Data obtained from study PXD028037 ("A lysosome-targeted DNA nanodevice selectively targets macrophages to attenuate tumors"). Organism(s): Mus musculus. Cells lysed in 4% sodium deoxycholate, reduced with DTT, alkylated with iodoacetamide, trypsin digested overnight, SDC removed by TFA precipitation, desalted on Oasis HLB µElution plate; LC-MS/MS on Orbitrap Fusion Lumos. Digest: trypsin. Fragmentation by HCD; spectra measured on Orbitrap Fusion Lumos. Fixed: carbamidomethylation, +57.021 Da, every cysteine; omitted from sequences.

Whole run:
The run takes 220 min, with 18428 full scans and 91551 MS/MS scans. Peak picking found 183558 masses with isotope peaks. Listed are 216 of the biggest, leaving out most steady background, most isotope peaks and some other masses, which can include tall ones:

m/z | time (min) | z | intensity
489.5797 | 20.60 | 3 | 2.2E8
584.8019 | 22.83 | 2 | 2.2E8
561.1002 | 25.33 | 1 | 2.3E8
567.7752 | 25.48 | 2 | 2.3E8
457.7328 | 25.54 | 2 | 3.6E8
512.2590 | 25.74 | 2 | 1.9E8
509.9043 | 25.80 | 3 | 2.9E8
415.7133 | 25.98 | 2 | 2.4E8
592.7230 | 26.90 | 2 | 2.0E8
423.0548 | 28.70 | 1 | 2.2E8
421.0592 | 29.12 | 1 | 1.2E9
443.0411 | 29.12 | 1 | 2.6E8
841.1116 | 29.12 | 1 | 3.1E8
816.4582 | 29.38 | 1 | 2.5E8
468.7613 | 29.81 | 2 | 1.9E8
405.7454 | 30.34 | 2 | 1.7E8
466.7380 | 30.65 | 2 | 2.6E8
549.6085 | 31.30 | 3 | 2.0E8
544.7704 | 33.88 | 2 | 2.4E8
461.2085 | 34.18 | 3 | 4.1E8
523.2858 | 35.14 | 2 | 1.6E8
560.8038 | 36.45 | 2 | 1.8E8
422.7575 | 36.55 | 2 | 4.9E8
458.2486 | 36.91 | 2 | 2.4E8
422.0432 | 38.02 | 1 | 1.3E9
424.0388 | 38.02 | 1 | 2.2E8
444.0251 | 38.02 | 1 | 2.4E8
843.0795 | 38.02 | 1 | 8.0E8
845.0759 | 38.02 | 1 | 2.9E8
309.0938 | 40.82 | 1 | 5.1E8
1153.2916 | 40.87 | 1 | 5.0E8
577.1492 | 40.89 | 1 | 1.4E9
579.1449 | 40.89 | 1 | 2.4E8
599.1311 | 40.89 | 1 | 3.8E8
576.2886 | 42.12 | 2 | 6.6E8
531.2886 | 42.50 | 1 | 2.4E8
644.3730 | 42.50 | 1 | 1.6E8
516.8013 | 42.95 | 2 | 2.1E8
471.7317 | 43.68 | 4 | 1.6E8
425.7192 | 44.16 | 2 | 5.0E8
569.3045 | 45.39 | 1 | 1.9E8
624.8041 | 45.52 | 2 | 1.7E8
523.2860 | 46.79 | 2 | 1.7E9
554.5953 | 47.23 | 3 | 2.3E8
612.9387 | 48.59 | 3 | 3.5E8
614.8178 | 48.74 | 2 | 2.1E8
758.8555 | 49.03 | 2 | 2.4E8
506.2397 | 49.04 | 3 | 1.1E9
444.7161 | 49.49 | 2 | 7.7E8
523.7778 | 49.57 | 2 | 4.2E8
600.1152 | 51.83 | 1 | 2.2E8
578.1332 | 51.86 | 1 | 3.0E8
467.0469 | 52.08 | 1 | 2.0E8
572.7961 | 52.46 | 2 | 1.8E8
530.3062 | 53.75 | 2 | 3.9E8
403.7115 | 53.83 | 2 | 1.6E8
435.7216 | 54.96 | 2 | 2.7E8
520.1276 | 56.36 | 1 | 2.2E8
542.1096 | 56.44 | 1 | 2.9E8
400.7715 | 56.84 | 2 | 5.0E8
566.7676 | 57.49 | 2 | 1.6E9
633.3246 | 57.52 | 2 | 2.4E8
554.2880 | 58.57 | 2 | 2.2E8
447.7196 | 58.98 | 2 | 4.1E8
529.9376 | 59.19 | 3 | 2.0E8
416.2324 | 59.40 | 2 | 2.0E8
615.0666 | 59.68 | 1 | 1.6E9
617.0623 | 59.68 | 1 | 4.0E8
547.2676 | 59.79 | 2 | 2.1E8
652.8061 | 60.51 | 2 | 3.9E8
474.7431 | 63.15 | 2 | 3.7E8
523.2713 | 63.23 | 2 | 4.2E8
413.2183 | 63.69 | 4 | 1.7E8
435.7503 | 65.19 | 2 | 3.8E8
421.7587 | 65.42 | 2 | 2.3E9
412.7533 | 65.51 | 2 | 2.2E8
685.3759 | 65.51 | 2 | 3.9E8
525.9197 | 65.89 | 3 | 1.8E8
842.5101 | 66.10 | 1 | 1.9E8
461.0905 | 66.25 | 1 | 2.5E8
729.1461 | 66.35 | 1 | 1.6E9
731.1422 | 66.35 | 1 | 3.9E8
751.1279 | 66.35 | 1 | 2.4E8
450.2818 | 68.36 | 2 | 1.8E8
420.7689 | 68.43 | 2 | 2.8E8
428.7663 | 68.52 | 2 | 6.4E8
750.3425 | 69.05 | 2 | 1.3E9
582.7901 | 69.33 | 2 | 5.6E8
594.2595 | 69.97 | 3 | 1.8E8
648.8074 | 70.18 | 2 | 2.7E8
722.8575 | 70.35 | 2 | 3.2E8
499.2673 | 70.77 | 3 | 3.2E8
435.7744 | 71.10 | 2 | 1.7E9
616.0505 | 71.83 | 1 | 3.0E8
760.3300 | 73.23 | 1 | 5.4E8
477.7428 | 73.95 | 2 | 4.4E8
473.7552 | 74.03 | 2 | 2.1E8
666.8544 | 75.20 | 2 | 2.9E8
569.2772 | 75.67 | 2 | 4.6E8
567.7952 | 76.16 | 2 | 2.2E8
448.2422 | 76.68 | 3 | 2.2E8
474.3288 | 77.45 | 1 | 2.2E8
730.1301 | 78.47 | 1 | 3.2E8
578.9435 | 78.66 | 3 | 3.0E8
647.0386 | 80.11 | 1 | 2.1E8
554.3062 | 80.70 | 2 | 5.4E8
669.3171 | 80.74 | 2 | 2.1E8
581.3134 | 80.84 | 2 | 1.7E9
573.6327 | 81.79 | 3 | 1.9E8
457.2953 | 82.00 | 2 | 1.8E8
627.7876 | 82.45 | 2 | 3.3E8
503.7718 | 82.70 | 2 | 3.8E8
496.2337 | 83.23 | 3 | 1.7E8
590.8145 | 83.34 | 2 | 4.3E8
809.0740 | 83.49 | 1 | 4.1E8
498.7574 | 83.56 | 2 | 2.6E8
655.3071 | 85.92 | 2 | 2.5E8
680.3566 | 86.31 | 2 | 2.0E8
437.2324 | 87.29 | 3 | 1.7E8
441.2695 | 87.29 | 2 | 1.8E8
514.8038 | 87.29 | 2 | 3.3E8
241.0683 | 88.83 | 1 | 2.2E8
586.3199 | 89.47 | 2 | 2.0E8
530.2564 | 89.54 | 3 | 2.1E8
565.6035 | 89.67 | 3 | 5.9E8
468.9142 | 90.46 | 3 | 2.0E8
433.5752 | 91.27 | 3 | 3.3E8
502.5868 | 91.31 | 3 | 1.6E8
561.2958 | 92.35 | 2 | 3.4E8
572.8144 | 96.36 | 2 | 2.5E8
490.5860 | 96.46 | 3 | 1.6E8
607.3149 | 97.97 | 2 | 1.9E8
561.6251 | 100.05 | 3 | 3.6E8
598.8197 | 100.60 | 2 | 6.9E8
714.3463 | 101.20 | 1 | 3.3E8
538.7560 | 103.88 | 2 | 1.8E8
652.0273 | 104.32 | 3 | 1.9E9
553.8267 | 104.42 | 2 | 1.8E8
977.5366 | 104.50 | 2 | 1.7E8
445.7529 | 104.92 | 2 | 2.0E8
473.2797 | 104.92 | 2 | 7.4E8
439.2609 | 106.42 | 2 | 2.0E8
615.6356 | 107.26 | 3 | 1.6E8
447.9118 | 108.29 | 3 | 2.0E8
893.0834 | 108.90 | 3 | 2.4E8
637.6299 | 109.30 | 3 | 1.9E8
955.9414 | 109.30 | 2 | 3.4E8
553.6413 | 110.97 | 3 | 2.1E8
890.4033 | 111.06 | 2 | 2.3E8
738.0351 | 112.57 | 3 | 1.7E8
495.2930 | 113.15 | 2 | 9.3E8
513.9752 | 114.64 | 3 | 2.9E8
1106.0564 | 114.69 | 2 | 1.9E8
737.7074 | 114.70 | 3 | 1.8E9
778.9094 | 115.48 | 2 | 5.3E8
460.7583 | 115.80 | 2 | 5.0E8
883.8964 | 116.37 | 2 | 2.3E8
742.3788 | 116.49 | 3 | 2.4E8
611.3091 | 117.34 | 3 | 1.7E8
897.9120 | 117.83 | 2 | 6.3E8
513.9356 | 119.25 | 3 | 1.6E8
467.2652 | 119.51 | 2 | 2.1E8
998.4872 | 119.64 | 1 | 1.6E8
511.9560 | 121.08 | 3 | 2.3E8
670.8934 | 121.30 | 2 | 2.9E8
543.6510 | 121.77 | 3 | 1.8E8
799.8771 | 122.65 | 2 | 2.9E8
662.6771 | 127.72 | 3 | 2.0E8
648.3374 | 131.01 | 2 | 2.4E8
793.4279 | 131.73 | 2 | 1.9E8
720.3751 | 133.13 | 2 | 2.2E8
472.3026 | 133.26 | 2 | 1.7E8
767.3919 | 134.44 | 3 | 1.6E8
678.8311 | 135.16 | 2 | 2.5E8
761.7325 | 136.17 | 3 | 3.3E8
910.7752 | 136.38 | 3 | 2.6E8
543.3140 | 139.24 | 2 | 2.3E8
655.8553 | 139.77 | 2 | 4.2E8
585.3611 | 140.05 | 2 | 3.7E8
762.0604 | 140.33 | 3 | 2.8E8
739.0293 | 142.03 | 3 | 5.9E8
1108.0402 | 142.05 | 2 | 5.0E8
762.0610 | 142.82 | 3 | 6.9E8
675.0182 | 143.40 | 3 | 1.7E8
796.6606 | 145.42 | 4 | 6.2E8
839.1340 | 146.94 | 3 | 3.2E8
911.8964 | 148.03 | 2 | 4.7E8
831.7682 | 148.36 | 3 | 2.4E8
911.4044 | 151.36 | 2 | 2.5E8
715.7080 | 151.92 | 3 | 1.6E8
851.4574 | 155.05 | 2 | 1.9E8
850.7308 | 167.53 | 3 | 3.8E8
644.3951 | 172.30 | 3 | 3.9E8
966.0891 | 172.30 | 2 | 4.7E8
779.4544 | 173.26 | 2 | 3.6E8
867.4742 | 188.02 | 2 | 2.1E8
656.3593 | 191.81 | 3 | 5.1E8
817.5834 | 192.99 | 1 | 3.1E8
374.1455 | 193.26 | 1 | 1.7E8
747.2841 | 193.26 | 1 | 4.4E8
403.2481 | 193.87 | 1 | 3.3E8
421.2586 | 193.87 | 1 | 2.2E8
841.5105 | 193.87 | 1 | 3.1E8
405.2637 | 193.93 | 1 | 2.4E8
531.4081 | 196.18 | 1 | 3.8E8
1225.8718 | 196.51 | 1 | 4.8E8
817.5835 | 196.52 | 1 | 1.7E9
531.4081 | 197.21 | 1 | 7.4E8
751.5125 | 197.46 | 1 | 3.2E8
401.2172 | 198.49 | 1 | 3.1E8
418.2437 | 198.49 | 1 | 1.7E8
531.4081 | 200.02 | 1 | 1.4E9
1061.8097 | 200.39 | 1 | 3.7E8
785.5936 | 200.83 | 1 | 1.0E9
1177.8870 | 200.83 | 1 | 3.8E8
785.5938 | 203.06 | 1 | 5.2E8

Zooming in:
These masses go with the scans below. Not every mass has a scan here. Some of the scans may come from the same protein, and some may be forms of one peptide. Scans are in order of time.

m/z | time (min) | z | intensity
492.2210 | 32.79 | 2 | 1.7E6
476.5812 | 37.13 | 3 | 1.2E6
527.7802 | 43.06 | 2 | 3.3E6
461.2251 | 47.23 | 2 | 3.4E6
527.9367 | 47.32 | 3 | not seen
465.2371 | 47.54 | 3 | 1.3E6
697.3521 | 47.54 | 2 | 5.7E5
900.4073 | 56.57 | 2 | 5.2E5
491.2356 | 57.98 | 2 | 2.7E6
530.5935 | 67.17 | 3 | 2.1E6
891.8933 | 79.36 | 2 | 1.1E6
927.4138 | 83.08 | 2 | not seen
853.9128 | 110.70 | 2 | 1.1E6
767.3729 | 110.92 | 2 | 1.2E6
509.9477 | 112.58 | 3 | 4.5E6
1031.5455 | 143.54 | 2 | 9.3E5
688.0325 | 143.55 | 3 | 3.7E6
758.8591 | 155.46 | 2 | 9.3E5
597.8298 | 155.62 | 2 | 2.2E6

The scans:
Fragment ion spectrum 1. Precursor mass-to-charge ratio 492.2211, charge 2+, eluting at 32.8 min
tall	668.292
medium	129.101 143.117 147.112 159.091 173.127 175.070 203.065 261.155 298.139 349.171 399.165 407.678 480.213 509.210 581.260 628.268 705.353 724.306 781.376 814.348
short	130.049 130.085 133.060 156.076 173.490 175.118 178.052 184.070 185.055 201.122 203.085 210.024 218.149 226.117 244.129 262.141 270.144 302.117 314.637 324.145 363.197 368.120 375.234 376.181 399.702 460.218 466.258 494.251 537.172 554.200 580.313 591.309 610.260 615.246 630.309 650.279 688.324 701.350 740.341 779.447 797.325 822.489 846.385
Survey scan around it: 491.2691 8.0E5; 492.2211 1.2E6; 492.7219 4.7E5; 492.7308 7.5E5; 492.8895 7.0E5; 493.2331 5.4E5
Putative peptide: DSISTMSDK (confident)
What each peak is: 147.112 y1, 262.141 y2, 349.171 y3, 480.213 y4, 581.260 y5, 668.292 y6, 781.376 y7, 203.065 b2, 129.101 y1-H2O, 130.085 y1-NH3, 244.129 y2-H2O, 650.279 y6-H2O, 185.055 b2-H2O, 298.139 b3-H2O, 175.070 a2, 173.127 internal-SI-CO, 201.122 internal-SI

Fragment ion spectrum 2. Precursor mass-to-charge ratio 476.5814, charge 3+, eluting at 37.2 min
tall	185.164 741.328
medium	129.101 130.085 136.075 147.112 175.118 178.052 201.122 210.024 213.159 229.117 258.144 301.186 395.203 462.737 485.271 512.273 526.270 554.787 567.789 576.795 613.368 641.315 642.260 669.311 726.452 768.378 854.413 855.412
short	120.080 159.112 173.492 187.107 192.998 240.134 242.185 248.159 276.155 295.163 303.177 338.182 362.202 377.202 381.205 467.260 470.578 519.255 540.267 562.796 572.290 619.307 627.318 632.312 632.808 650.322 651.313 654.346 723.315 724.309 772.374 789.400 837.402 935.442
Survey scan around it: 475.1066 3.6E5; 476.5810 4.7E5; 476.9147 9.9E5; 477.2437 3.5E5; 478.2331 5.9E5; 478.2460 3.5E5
Putative peptide: RRFEAEYVTEK (confident)
What each peak is: 147.112 y1, 276.155 y2, 377.202 y3, 768.378 y6, 295.163 b4²⁺, 789.400 b6, 395.203 b6²⁺, 526.270 b8²⁺, 576.795 b9²⁺, 641.315 b10²⁺, 129.101 y1-H2O, 130.085 y1-NH3, 258.144 y2-H2O, 572.290 b4-NH3, 772.374 b6-NH3, 935.442 b7-NH3, 567.789 b9-H2O²⁺, 632.312 b10-H2O²⁺, 470.578 precursor-H2O³⁺, 120.080 immonium F, 136.075 immonium Y, 632.808 b10-H2O²⁺+i

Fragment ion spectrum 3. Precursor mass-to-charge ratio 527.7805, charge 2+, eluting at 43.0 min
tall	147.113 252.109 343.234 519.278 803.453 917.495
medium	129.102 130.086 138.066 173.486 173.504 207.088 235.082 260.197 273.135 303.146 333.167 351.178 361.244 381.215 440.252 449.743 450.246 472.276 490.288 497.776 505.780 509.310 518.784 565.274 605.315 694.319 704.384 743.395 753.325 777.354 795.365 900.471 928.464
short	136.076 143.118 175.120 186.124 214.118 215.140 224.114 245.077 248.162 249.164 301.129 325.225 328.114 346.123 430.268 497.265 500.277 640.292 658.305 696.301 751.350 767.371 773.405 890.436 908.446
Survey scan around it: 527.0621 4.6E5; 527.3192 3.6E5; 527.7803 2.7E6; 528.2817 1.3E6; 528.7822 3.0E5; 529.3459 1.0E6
Putative peptide: HNVVDETLK (confident)
What each peak is: 147.113 y1, 260.197 y2, 361.244 y3, 490.288 y4, 605.315 y5, 704.384 y6, 803.453 y7, 917.495 y8, 252.109 b2, 351.178 b3, 450.246 b4, 565.274 b5, 694.319 b6, 795.365 b7, 908.446 b8, 129.102 y1-H2O, 130.086 y1-NH3, 343.234 y3-H2O, 472.276 y4-H2O, 900.471 y8-NH3, 235.082 b2-NH3, 333.167 b3-H2O, 777.354 b7-H2O, 890.436 b8-H2O, 224.114 a2, 767.371 a7, 186.124 internal-NV-CO, 214.118 internal-NV, 215.140 internal-TL, 245.077 internal-DE, 328.114 internal-DET-H2O, 346.123 internal-DET

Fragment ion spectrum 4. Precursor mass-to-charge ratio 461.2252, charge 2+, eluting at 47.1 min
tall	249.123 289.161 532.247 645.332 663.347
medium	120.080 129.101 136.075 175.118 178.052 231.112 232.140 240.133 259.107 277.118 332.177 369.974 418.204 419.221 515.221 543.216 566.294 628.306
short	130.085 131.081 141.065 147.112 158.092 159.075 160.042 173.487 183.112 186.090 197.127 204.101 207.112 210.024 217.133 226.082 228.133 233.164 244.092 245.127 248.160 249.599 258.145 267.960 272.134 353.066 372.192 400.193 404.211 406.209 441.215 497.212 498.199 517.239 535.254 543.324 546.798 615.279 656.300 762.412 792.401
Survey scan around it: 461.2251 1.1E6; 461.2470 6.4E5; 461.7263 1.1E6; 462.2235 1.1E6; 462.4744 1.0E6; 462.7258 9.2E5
Putative peptide: EFLNEGGR (confident)
What each peak is: 175.118 y1, 232.140 y2, 289.161 y3, 418.204 y4, 532.247 y5, 645.332 y6, 792.401 y7, 277.118 b2, 158.092 y1-NH3, 272.134 y3-NH3, 400.193 y4-H2O, 515.221 y5-NH3, 628.306 y6-NH3, 259.107 b2-H2O, 372.192 b3-H2O, 615.279 b5-H2O, 249.123 a2, 226.082 internal-NE-H2O, 228.133 internal-LN, 244.092 internal-NE, 120.080 immonium F
Probable co-eluting peptide: ASVPFSGQK [z=2] - 147.112 y1, 159.075 b2, 258.145 b3, 419.221 y4, 566.294 y5, 663.347 y6, 762.412 y7

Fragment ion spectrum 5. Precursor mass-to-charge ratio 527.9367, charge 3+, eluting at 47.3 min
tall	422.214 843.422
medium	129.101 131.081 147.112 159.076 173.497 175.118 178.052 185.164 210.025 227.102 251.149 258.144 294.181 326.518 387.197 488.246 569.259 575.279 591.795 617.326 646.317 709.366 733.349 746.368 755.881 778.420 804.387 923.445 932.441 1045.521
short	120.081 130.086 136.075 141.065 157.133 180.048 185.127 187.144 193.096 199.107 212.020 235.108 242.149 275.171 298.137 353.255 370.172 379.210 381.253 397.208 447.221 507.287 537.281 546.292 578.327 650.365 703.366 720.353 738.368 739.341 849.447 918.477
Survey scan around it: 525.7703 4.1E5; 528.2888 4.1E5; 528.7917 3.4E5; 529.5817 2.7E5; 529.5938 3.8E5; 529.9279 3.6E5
Putative peptide: ASQLHLQASASTPDR (confident)
What each peak is: 175.118 y1, 387.197 y3, 488.246 y4, 575.279 y5, 646.317 y6, 733.349 y7, 804.387 y8, 932.441 y9, 1045.521 y10, 591.795 y11²⁺, 755.881 y14²⁺, 159.076 b2, 537.281 b5, 650.365 b6, 778.420 b7, 849.447 b8, 370.172 y3-NH3, 703.366 y13-H2O²⁺, 141.065 b2-H2O, 918.477 b9-H2O, 131.081 a2, 379.210 internal-QLH
Probable co-eluting peptide: LVPEAVGDQK [z=2] - 147.112 y1, 275.171 y2, 447.221 y4, 617.326 y6, 746.368 y7, 843.422 y8

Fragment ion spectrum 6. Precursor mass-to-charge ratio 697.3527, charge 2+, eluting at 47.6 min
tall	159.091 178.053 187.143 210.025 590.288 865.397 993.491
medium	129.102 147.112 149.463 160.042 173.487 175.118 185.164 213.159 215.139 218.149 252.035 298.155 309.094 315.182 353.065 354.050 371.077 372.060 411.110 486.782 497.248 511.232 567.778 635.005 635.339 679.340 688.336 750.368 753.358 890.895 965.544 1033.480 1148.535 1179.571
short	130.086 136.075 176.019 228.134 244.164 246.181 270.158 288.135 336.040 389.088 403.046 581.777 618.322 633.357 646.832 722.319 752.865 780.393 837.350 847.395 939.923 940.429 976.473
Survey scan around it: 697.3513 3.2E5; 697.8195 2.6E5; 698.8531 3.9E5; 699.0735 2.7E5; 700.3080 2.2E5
Putative peptide: TLWKDDSSTNVK (confident)
What each peak is: 147.112 y1, 246.181 y2, 635.339 y6, 750.368 y7, 865.397 y8, 993.491 y9, 497.248 y9²⁺, 1179.571 y10, 590.288 y10²⁺, 646.832 y11²⁺, 215.139 b2, 1148.535 b10, 129.102 y1-H2O, 130.086 y1-NH3, 976.473 y9-NH3, 581.777 y10-NH3²⁺, 187.143 a2, 315.182 internal-WK, 159.091 immonium W

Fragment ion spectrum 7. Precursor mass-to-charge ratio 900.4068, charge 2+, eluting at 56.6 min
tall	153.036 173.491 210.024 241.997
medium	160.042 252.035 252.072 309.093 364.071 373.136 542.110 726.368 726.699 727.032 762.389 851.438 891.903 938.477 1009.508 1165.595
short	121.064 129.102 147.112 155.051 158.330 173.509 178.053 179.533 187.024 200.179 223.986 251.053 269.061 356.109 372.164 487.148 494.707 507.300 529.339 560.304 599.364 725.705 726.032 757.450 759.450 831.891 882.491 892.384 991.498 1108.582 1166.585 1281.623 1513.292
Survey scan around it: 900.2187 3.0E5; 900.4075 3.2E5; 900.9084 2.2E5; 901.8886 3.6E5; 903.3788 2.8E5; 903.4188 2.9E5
Putative peptide: QDEMMGVASPGHGVQEK (fairly confident)
What each peak is: 147.112 y1, 560.304 y5, 851.438 y8, 938.477 y9, 1009.508 y10, 1108.582 y11, 1165.595 y12, 373.136 b3, 129.102 y1-H2O, 991.498 y10-H2O, 356.109 b3-NH3, 487.148 b4-NH3, 891.903 precursor-NH3²⁺

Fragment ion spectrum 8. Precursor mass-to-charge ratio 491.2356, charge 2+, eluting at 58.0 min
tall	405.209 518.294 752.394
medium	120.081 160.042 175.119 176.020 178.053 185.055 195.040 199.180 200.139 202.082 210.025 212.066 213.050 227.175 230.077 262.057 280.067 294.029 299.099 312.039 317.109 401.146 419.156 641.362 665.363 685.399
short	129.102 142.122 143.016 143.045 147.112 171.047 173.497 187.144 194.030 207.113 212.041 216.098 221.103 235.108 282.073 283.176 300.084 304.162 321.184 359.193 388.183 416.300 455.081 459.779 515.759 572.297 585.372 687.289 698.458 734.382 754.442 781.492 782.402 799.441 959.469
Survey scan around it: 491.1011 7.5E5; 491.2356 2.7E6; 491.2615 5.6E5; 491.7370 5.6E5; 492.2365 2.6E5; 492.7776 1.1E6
Putative peptide: DNSFITER (confident)
What each peak is: 175.119 y1, 304.162 y2, 405.209 y3, 518.294 y4, 665.363 y5, 752.394 y6, 230.077 b2, 317.109 b3, 388.183 y3-NH3, 734.382 y6-H2O, 212.066 b2-H2O, 213.050 b2-NH3, 299.099 b3-H2O, 300.084 b3-NH3, 202.082 a2, 207.113 internal-SF-CO, 235.108 internal-SF, 120.081 immonium F
Probable co-eluting peptide: LTNIACNPGDKLR [z=3] - 416.300 y3, 685.399 y6, 799.441 y7, 959.469 y8

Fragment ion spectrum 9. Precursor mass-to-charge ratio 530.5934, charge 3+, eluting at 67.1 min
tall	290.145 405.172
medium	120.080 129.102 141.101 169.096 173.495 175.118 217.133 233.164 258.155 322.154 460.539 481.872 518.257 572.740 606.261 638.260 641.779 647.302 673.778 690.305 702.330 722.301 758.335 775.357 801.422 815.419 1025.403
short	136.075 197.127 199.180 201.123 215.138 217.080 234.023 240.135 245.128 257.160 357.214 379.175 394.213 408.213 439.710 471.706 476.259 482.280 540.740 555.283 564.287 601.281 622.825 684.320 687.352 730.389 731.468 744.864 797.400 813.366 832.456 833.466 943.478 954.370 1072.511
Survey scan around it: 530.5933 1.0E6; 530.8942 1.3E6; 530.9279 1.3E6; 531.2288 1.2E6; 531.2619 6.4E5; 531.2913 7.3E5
Putative peptide: no reliable match

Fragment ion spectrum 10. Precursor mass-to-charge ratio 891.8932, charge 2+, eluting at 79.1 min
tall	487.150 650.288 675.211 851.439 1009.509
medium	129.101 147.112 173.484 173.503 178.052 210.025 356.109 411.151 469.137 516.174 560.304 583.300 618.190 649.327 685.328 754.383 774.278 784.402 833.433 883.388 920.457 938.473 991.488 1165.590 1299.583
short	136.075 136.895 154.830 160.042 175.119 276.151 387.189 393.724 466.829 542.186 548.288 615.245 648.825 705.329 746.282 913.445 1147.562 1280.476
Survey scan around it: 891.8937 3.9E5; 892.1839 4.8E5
Against scan 7, this peptide measures about 17.03 Da lighter. The peaks in common include that scan's y1, y5, y8, y9, y10 and y12. Moved by the same mass: that scan's b3 to 356.109.
Putative peptide: [Gln->pyro-Glu]-QDEMMGVASPGHGVQEK (confident)
What each peak is: 147.112 y1, 276.151 y2, 560.304 y5, 754.383 y7, 851.439 y8, 938.473 y9, 1009.509 y10, 1165.590 y12, 583.300 y12²⁺, 648.825 y13²⁺, 356.109 b3, 487.150 b4, 618.190 b5, 675.211 b6, 774.278 b7, 129.101 y1-H2O, 387.189 y3-NH3, 833.433 y8-H2O, 920.457 y9-H2O, 991.488 y10-H2O, 705.329 y14-H2O²⁺, 469.137 b4-H2O, 746.282 a7, 883.388 precursor-NH3²⁺, 649.327 y13²⁺+i

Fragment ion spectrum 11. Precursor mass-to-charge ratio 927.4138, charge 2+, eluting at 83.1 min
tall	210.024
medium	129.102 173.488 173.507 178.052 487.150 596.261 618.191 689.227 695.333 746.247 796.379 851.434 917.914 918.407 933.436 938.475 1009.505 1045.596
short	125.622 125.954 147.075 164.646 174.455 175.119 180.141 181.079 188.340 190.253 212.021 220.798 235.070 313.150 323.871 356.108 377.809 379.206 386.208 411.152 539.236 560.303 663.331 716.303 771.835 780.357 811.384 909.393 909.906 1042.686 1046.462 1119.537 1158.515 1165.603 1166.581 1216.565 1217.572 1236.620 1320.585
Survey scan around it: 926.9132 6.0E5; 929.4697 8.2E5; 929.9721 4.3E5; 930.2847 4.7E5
Putative peptide: [Gln->pyro-Glu]-QDEMMAGVASPGHGVQEK (confident)
What each peak is: 560.303 y5, 851.434 y8, 938.475 y9, 1009.505 y10, 1165.603 y12, 1236.620 y13, 356.108 b3, 487.150 b4, 618.191 b5, 689.227 b6, 746.247 b7, 129.102 y1-H2O, 386.208 y3-H2O, 918.407 precursor-H2O²⁺, 313.150 internal-ASPG

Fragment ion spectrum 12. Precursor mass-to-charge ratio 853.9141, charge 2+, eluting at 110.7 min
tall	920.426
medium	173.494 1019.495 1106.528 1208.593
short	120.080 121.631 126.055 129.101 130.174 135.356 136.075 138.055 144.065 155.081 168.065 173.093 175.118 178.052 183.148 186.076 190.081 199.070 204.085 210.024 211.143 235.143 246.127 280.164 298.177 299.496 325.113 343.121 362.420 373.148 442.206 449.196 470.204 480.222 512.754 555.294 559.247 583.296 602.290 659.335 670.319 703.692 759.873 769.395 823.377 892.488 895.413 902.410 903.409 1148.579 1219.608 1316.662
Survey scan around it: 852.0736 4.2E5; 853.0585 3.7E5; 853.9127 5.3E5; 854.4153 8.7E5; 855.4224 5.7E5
Putative peptide: EGFGPLSVPSQQSSMR (confident)
What each peak is: 175.118 y1, 480.222 y4, 823.377 y7, 920.426 y8, 1019.495 y9, 1106.528 y10, 1219.608 y11, 1316.662 y12, 902.410 y8-H2O, 903.409 y8-NH3, 373.148 b4-H2O, 470.204 b5-H2O, 670.319 b7-H2O, 769.395 b8-H2O, 155.081 internal-GP, 183.148 internal-PL-CO, 211.143 internal-PL, 280.164 internal-PLS-H2O, 298.177 internal-PLS, 120.080 immonium F

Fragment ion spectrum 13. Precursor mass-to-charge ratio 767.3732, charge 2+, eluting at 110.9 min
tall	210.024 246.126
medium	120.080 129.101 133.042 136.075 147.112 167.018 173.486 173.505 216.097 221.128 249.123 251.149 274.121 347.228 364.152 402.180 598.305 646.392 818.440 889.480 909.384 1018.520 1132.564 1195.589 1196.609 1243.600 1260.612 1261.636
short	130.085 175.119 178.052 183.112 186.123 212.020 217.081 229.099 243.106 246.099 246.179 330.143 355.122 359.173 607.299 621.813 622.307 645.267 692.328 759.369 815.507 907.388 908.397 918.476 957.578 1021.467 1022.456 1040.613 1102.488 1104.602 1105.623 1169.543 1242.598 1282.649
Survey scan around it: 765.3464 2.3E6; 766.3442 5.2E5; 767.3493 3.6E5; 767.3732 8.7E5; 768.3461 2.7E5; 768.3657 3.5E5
Putative peptide: CIQNEAGDWLTVK (confident)
What each peak is: 147.112 y1, 246.179 y2, 347.228 y3, 646.392 y5, 818.440 y7, 889.480 y8, 1018.520 y9, 1132.564 y10, 1260.612 y11, 274.121 b2, 402.180 b3, 645.267 b5, 129.101 y1-H2O, 130.085 y1-NH3, 1242.598 y11-H2O, 1243.600 y11-NH3, 621.813 y11-H2O²⁺, 622.307 y11-NH3²⁺, 133.042 a1, 246.126 a2

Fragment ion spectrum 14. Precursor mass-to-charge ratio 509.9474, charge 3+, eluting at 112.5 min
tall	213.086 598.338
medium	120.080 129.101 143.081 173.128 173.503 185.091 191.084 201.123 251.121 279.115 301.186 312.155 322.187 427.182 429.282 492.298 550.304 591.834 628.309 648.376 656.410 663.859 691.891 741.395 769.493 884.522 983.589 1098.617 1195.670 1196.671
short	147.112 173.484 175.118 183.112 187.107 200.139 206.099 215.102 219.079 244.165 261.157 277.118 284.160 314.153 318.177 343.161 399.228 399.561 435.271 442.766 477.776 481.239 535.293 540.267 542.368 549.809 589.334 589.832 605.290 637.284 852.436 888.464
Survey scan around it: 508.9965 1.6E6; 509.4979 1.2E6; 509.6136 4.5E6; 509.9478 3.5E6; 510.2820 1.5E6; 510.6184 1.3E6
Putative peptide: not identified

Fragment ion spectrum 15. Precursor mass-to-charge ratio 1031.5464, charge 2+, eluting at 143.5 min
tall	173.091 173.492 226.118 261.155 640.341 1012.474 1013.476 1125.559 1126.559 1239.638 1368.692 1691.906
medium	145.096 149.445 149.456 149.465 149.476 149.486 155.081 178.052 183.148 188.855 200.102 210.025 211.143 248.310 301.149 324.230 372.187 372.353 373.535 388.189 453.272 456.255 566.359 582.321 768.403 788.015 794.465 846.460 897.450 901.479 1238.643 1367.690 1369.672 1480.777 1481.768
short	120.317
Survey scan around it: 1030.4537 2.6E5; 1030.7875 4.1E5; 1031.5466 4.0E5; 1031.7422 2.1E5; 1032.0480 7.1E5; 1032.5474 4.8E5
Putative peptide: ATAQPIIEILDEQPSPSPR (confident)
What each peak is: 456.255 y4, 640.341 y6, 768.403 y7, 897.450 y8, 1012.474 y9, 1125.559 y10, 1238.643 y11, 1367.690 y12, 1480.777 y13, 173.091 b2, 372.187 b4, 582.321 b6, 901.479 y16-NH3²⁺, 155.081 b2-H2O, 226.118 b3-H2O, 145.096 a2, 301.149 internal-TAQ, 324.230 internal-PII, 453.272 internal-PIIE, 566.359 internal-PIIEI, 1013.476 y9+i, 1126.559 y10+i, 1481.768 y13+i

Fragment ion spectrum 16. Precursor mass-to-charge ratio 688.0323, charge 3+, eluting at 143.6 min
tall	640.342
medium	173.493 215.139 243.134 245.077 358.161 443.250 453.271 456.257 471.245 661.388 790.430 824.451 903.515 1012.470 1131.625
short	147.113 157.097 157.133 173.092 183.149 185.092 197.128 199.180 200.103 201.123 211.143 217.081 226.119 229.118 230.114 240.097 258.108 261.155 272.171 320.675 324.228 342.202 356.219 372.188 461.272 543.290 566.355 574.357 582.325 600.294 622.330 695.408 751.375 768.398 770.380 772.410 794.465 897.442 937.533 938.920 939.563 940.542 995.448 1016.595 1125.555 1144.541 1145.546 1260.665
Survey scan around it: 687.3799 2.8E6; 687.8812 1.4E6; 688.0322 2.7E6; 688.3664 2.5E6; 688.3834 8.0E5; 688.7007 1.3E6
Same neutral mass as scan 15, at another charge and at about the same time. Shared peaks include scan 15's b4, b6, y4, y6, y7, y8, y9 and y10.
Putative peptide: ATAQPIIEILDEQPSPSPR (confident)
What each peak is: 272.171 y2, 456.257 y4, 543.290 y5, 640.342 y6, 320.675 y6²⁺, 768.398 y7, 897.442 y8, 1012.470 y9, 1125.555 y10, 173.092 b2, 372.188 b4, 582.325 b6, 695.408 b7, 824.451 b8, 937.533 b9, 622.330 y6-H2O, 751.375 y7-NH3, 995.448 y9-NH3, 226.119 b3-H2O, 324.228 internal-PII, 342.202 internal-ILD, 356.219 internal-IIE, 453.271 internal-PIIE, 566.355 internal-PIIEI
Probable co-eluting peptide: LEDILESINSIK [z=2] - 147.113 y1, 243.134 b2, 358.161 b3, 461.272 y4, 471.245 b4, 574.357 y5, 661.388 y6, 790.430 y7, 903.515 y8, 1016.595 y9, 1131.625 y10, 1260.665 y11

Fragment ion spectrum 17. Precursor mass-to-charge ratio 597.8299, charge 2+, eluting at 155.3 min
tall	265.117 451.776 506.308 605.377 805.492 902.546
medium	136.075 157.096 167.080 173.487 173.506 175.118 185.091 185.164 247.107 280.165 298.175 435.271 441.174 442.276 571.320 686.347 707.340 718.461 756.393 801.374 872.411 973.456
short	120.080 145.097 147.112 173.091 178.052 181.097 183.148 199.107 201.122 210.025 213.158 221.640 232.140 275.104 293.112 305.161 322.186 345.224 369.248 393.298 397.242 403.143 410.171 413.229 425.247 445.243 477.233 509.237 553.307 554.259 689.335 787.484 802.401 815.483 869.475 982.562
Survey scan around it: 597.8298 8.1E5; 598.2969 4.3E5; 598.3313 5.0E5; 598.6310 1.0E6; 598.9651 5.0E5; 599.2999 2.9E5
Putative peptide: EYPSLVAIFR (confident)
What each peak is: 175.118 y1, 322.186 y2, 435.271 y3, 506.308 y4, 605.377 y5, 718.461 y6, 805.492 y7, 902.546 y8, 451.776 y8²⁺, 293.112 b2, 305.161 y2-NH3, 787.484 y7-H2O, 275.104 b2-H2O, 265.117 a2, 157.096 internal-PS-CO, 167.080 internal-PS-H2O, 185.091 internal-PS, 185.164 internal-LV-CO, 201.122 internal-SL, 213.158 internal-LV, 280.165 internal-PSL-H2O, 298.175 internal-PSL, 397.242 internal-PSLV, 120.080 immonium F, 136.075 immonium Y

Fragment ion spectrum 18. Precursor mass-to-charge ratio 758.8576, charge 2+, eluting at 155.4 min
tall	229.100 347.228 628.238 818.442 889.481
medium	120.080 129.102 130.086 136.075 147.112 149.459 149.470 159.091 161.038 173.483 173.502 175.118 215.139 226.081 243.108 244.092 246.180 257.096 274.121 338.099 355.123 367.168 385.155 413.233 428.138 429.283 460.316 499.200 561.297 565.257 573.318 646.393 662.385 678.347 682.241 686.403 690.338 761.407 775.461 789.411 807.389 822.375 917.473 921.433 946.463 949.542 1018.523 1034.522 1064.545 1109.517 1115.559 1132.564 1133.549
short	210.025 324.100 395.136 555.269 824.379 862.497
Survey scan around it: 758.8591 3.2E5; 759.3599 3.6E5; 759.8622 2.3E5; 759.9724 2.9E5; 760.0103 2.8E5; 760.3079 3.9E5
Relative to scan 13, this peptide measures about 17.03 Da lighter. Recurring here: scan 13's y1, y2, y3, y5, y7, y8, y9 and y10. Shifted by that mass: that scan's b3 to 385.155, b5 to 628.238.
Putative peptide: CIQ[Ammonia-loss]NEAGDWLTVK (leaning)
What each peak is: 147.112 y1, 246.180 y2, 347.228 y3, 460.316 y4, 646.393 y5, 761.407 y6, 818.442 y7, 889.481 y8, 1018.523 y9, 1132.564 y10, 274.121 b2, 385.155 b3, 499.200 b4, 628.238 b5, 129.102 y1-H2O, 130.086 y1-NH3, 1115.559 y10-NH3, 682.241 b6-NH3, 215.139 internal-LT, 226.081 internal-Q[Ammonia-loss]N, 244.092 internal-NE, 355.123 internal-Q[Ammonia-loss]NE, 159.091 immonium W

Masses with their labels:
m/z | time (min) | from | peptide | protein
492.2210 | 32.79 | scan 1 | DSISTMSDK | Mospd2
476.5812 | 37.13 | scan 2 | RRFEAEYVTEK | Mospd2
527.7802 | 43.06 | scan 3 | HNVVDETLK | Mospd2
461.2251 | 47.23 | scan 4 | EFLNEGGR | Sp110
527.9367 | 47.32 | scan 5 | ASQLHLQASASTPDR | Rab11fip5
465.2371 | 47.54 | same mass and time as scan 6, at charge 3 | TLWKDDSSTNVK | Sp110
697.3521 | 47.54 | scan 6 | TLWKDDSSTNVK | Sp110
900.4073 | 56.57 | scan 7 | QDEMMGVASPGHGVQEK | Sp110
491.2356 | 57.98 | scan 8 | DNSFITER | Sp110
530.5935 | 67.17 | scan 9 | unassigned | -
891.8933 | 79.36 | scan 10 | [Gln->pyro-Glu]-QDEMMGVASPGHGVQEK | Sp110
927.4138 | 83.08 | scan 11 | [Gln->pyro-Glu]-QDEMMAGVASPGHGVQEK | a variant or close relative of Sp110
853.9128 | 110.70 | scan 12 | EGFGPLSVPSQQSSMR | Rab11fip5
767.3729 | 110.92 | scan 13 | CIQNEAGDWLTVK | Sp110
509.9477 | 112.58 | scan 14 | unassigned | -
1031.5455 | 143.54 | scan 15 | ATAQPIIEILDEQPSPSPR | Sp110
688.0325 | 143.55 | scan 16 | ATAQPIIEILDEQPSPSPR | Sp110
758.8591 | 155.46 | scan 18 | CIQ[Ammonia-loss]NEAGDWLTVK (uncertain) | Sp110, if the peptide is right
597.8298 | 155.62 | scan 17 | EYPSLVAIFR | Sp110

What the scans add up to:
- Scans 1, 2 and 3: 3 peptides of Motile sperm domain-containing protein 2 (Mospd2, Q9CWP6). These scans cover residues 18-28, 55-63 and 457-465 of its 518 residues.
- Scans 4, 6, 7, 8, 10, 11, 13, 15, 16 and 17: 8 peptides of Sp110 nuclear body protein (Sp110, Q8BVK9) or of its close relatives. Scan 18 may belong here too.
- Scans 5 and 12: 2 peptides of Rab11 family-interacting protein 5 (Rab11fip5, Q6ZQ33). These scans cover residues 766-780 and 1054-1069 of its 1353 residues.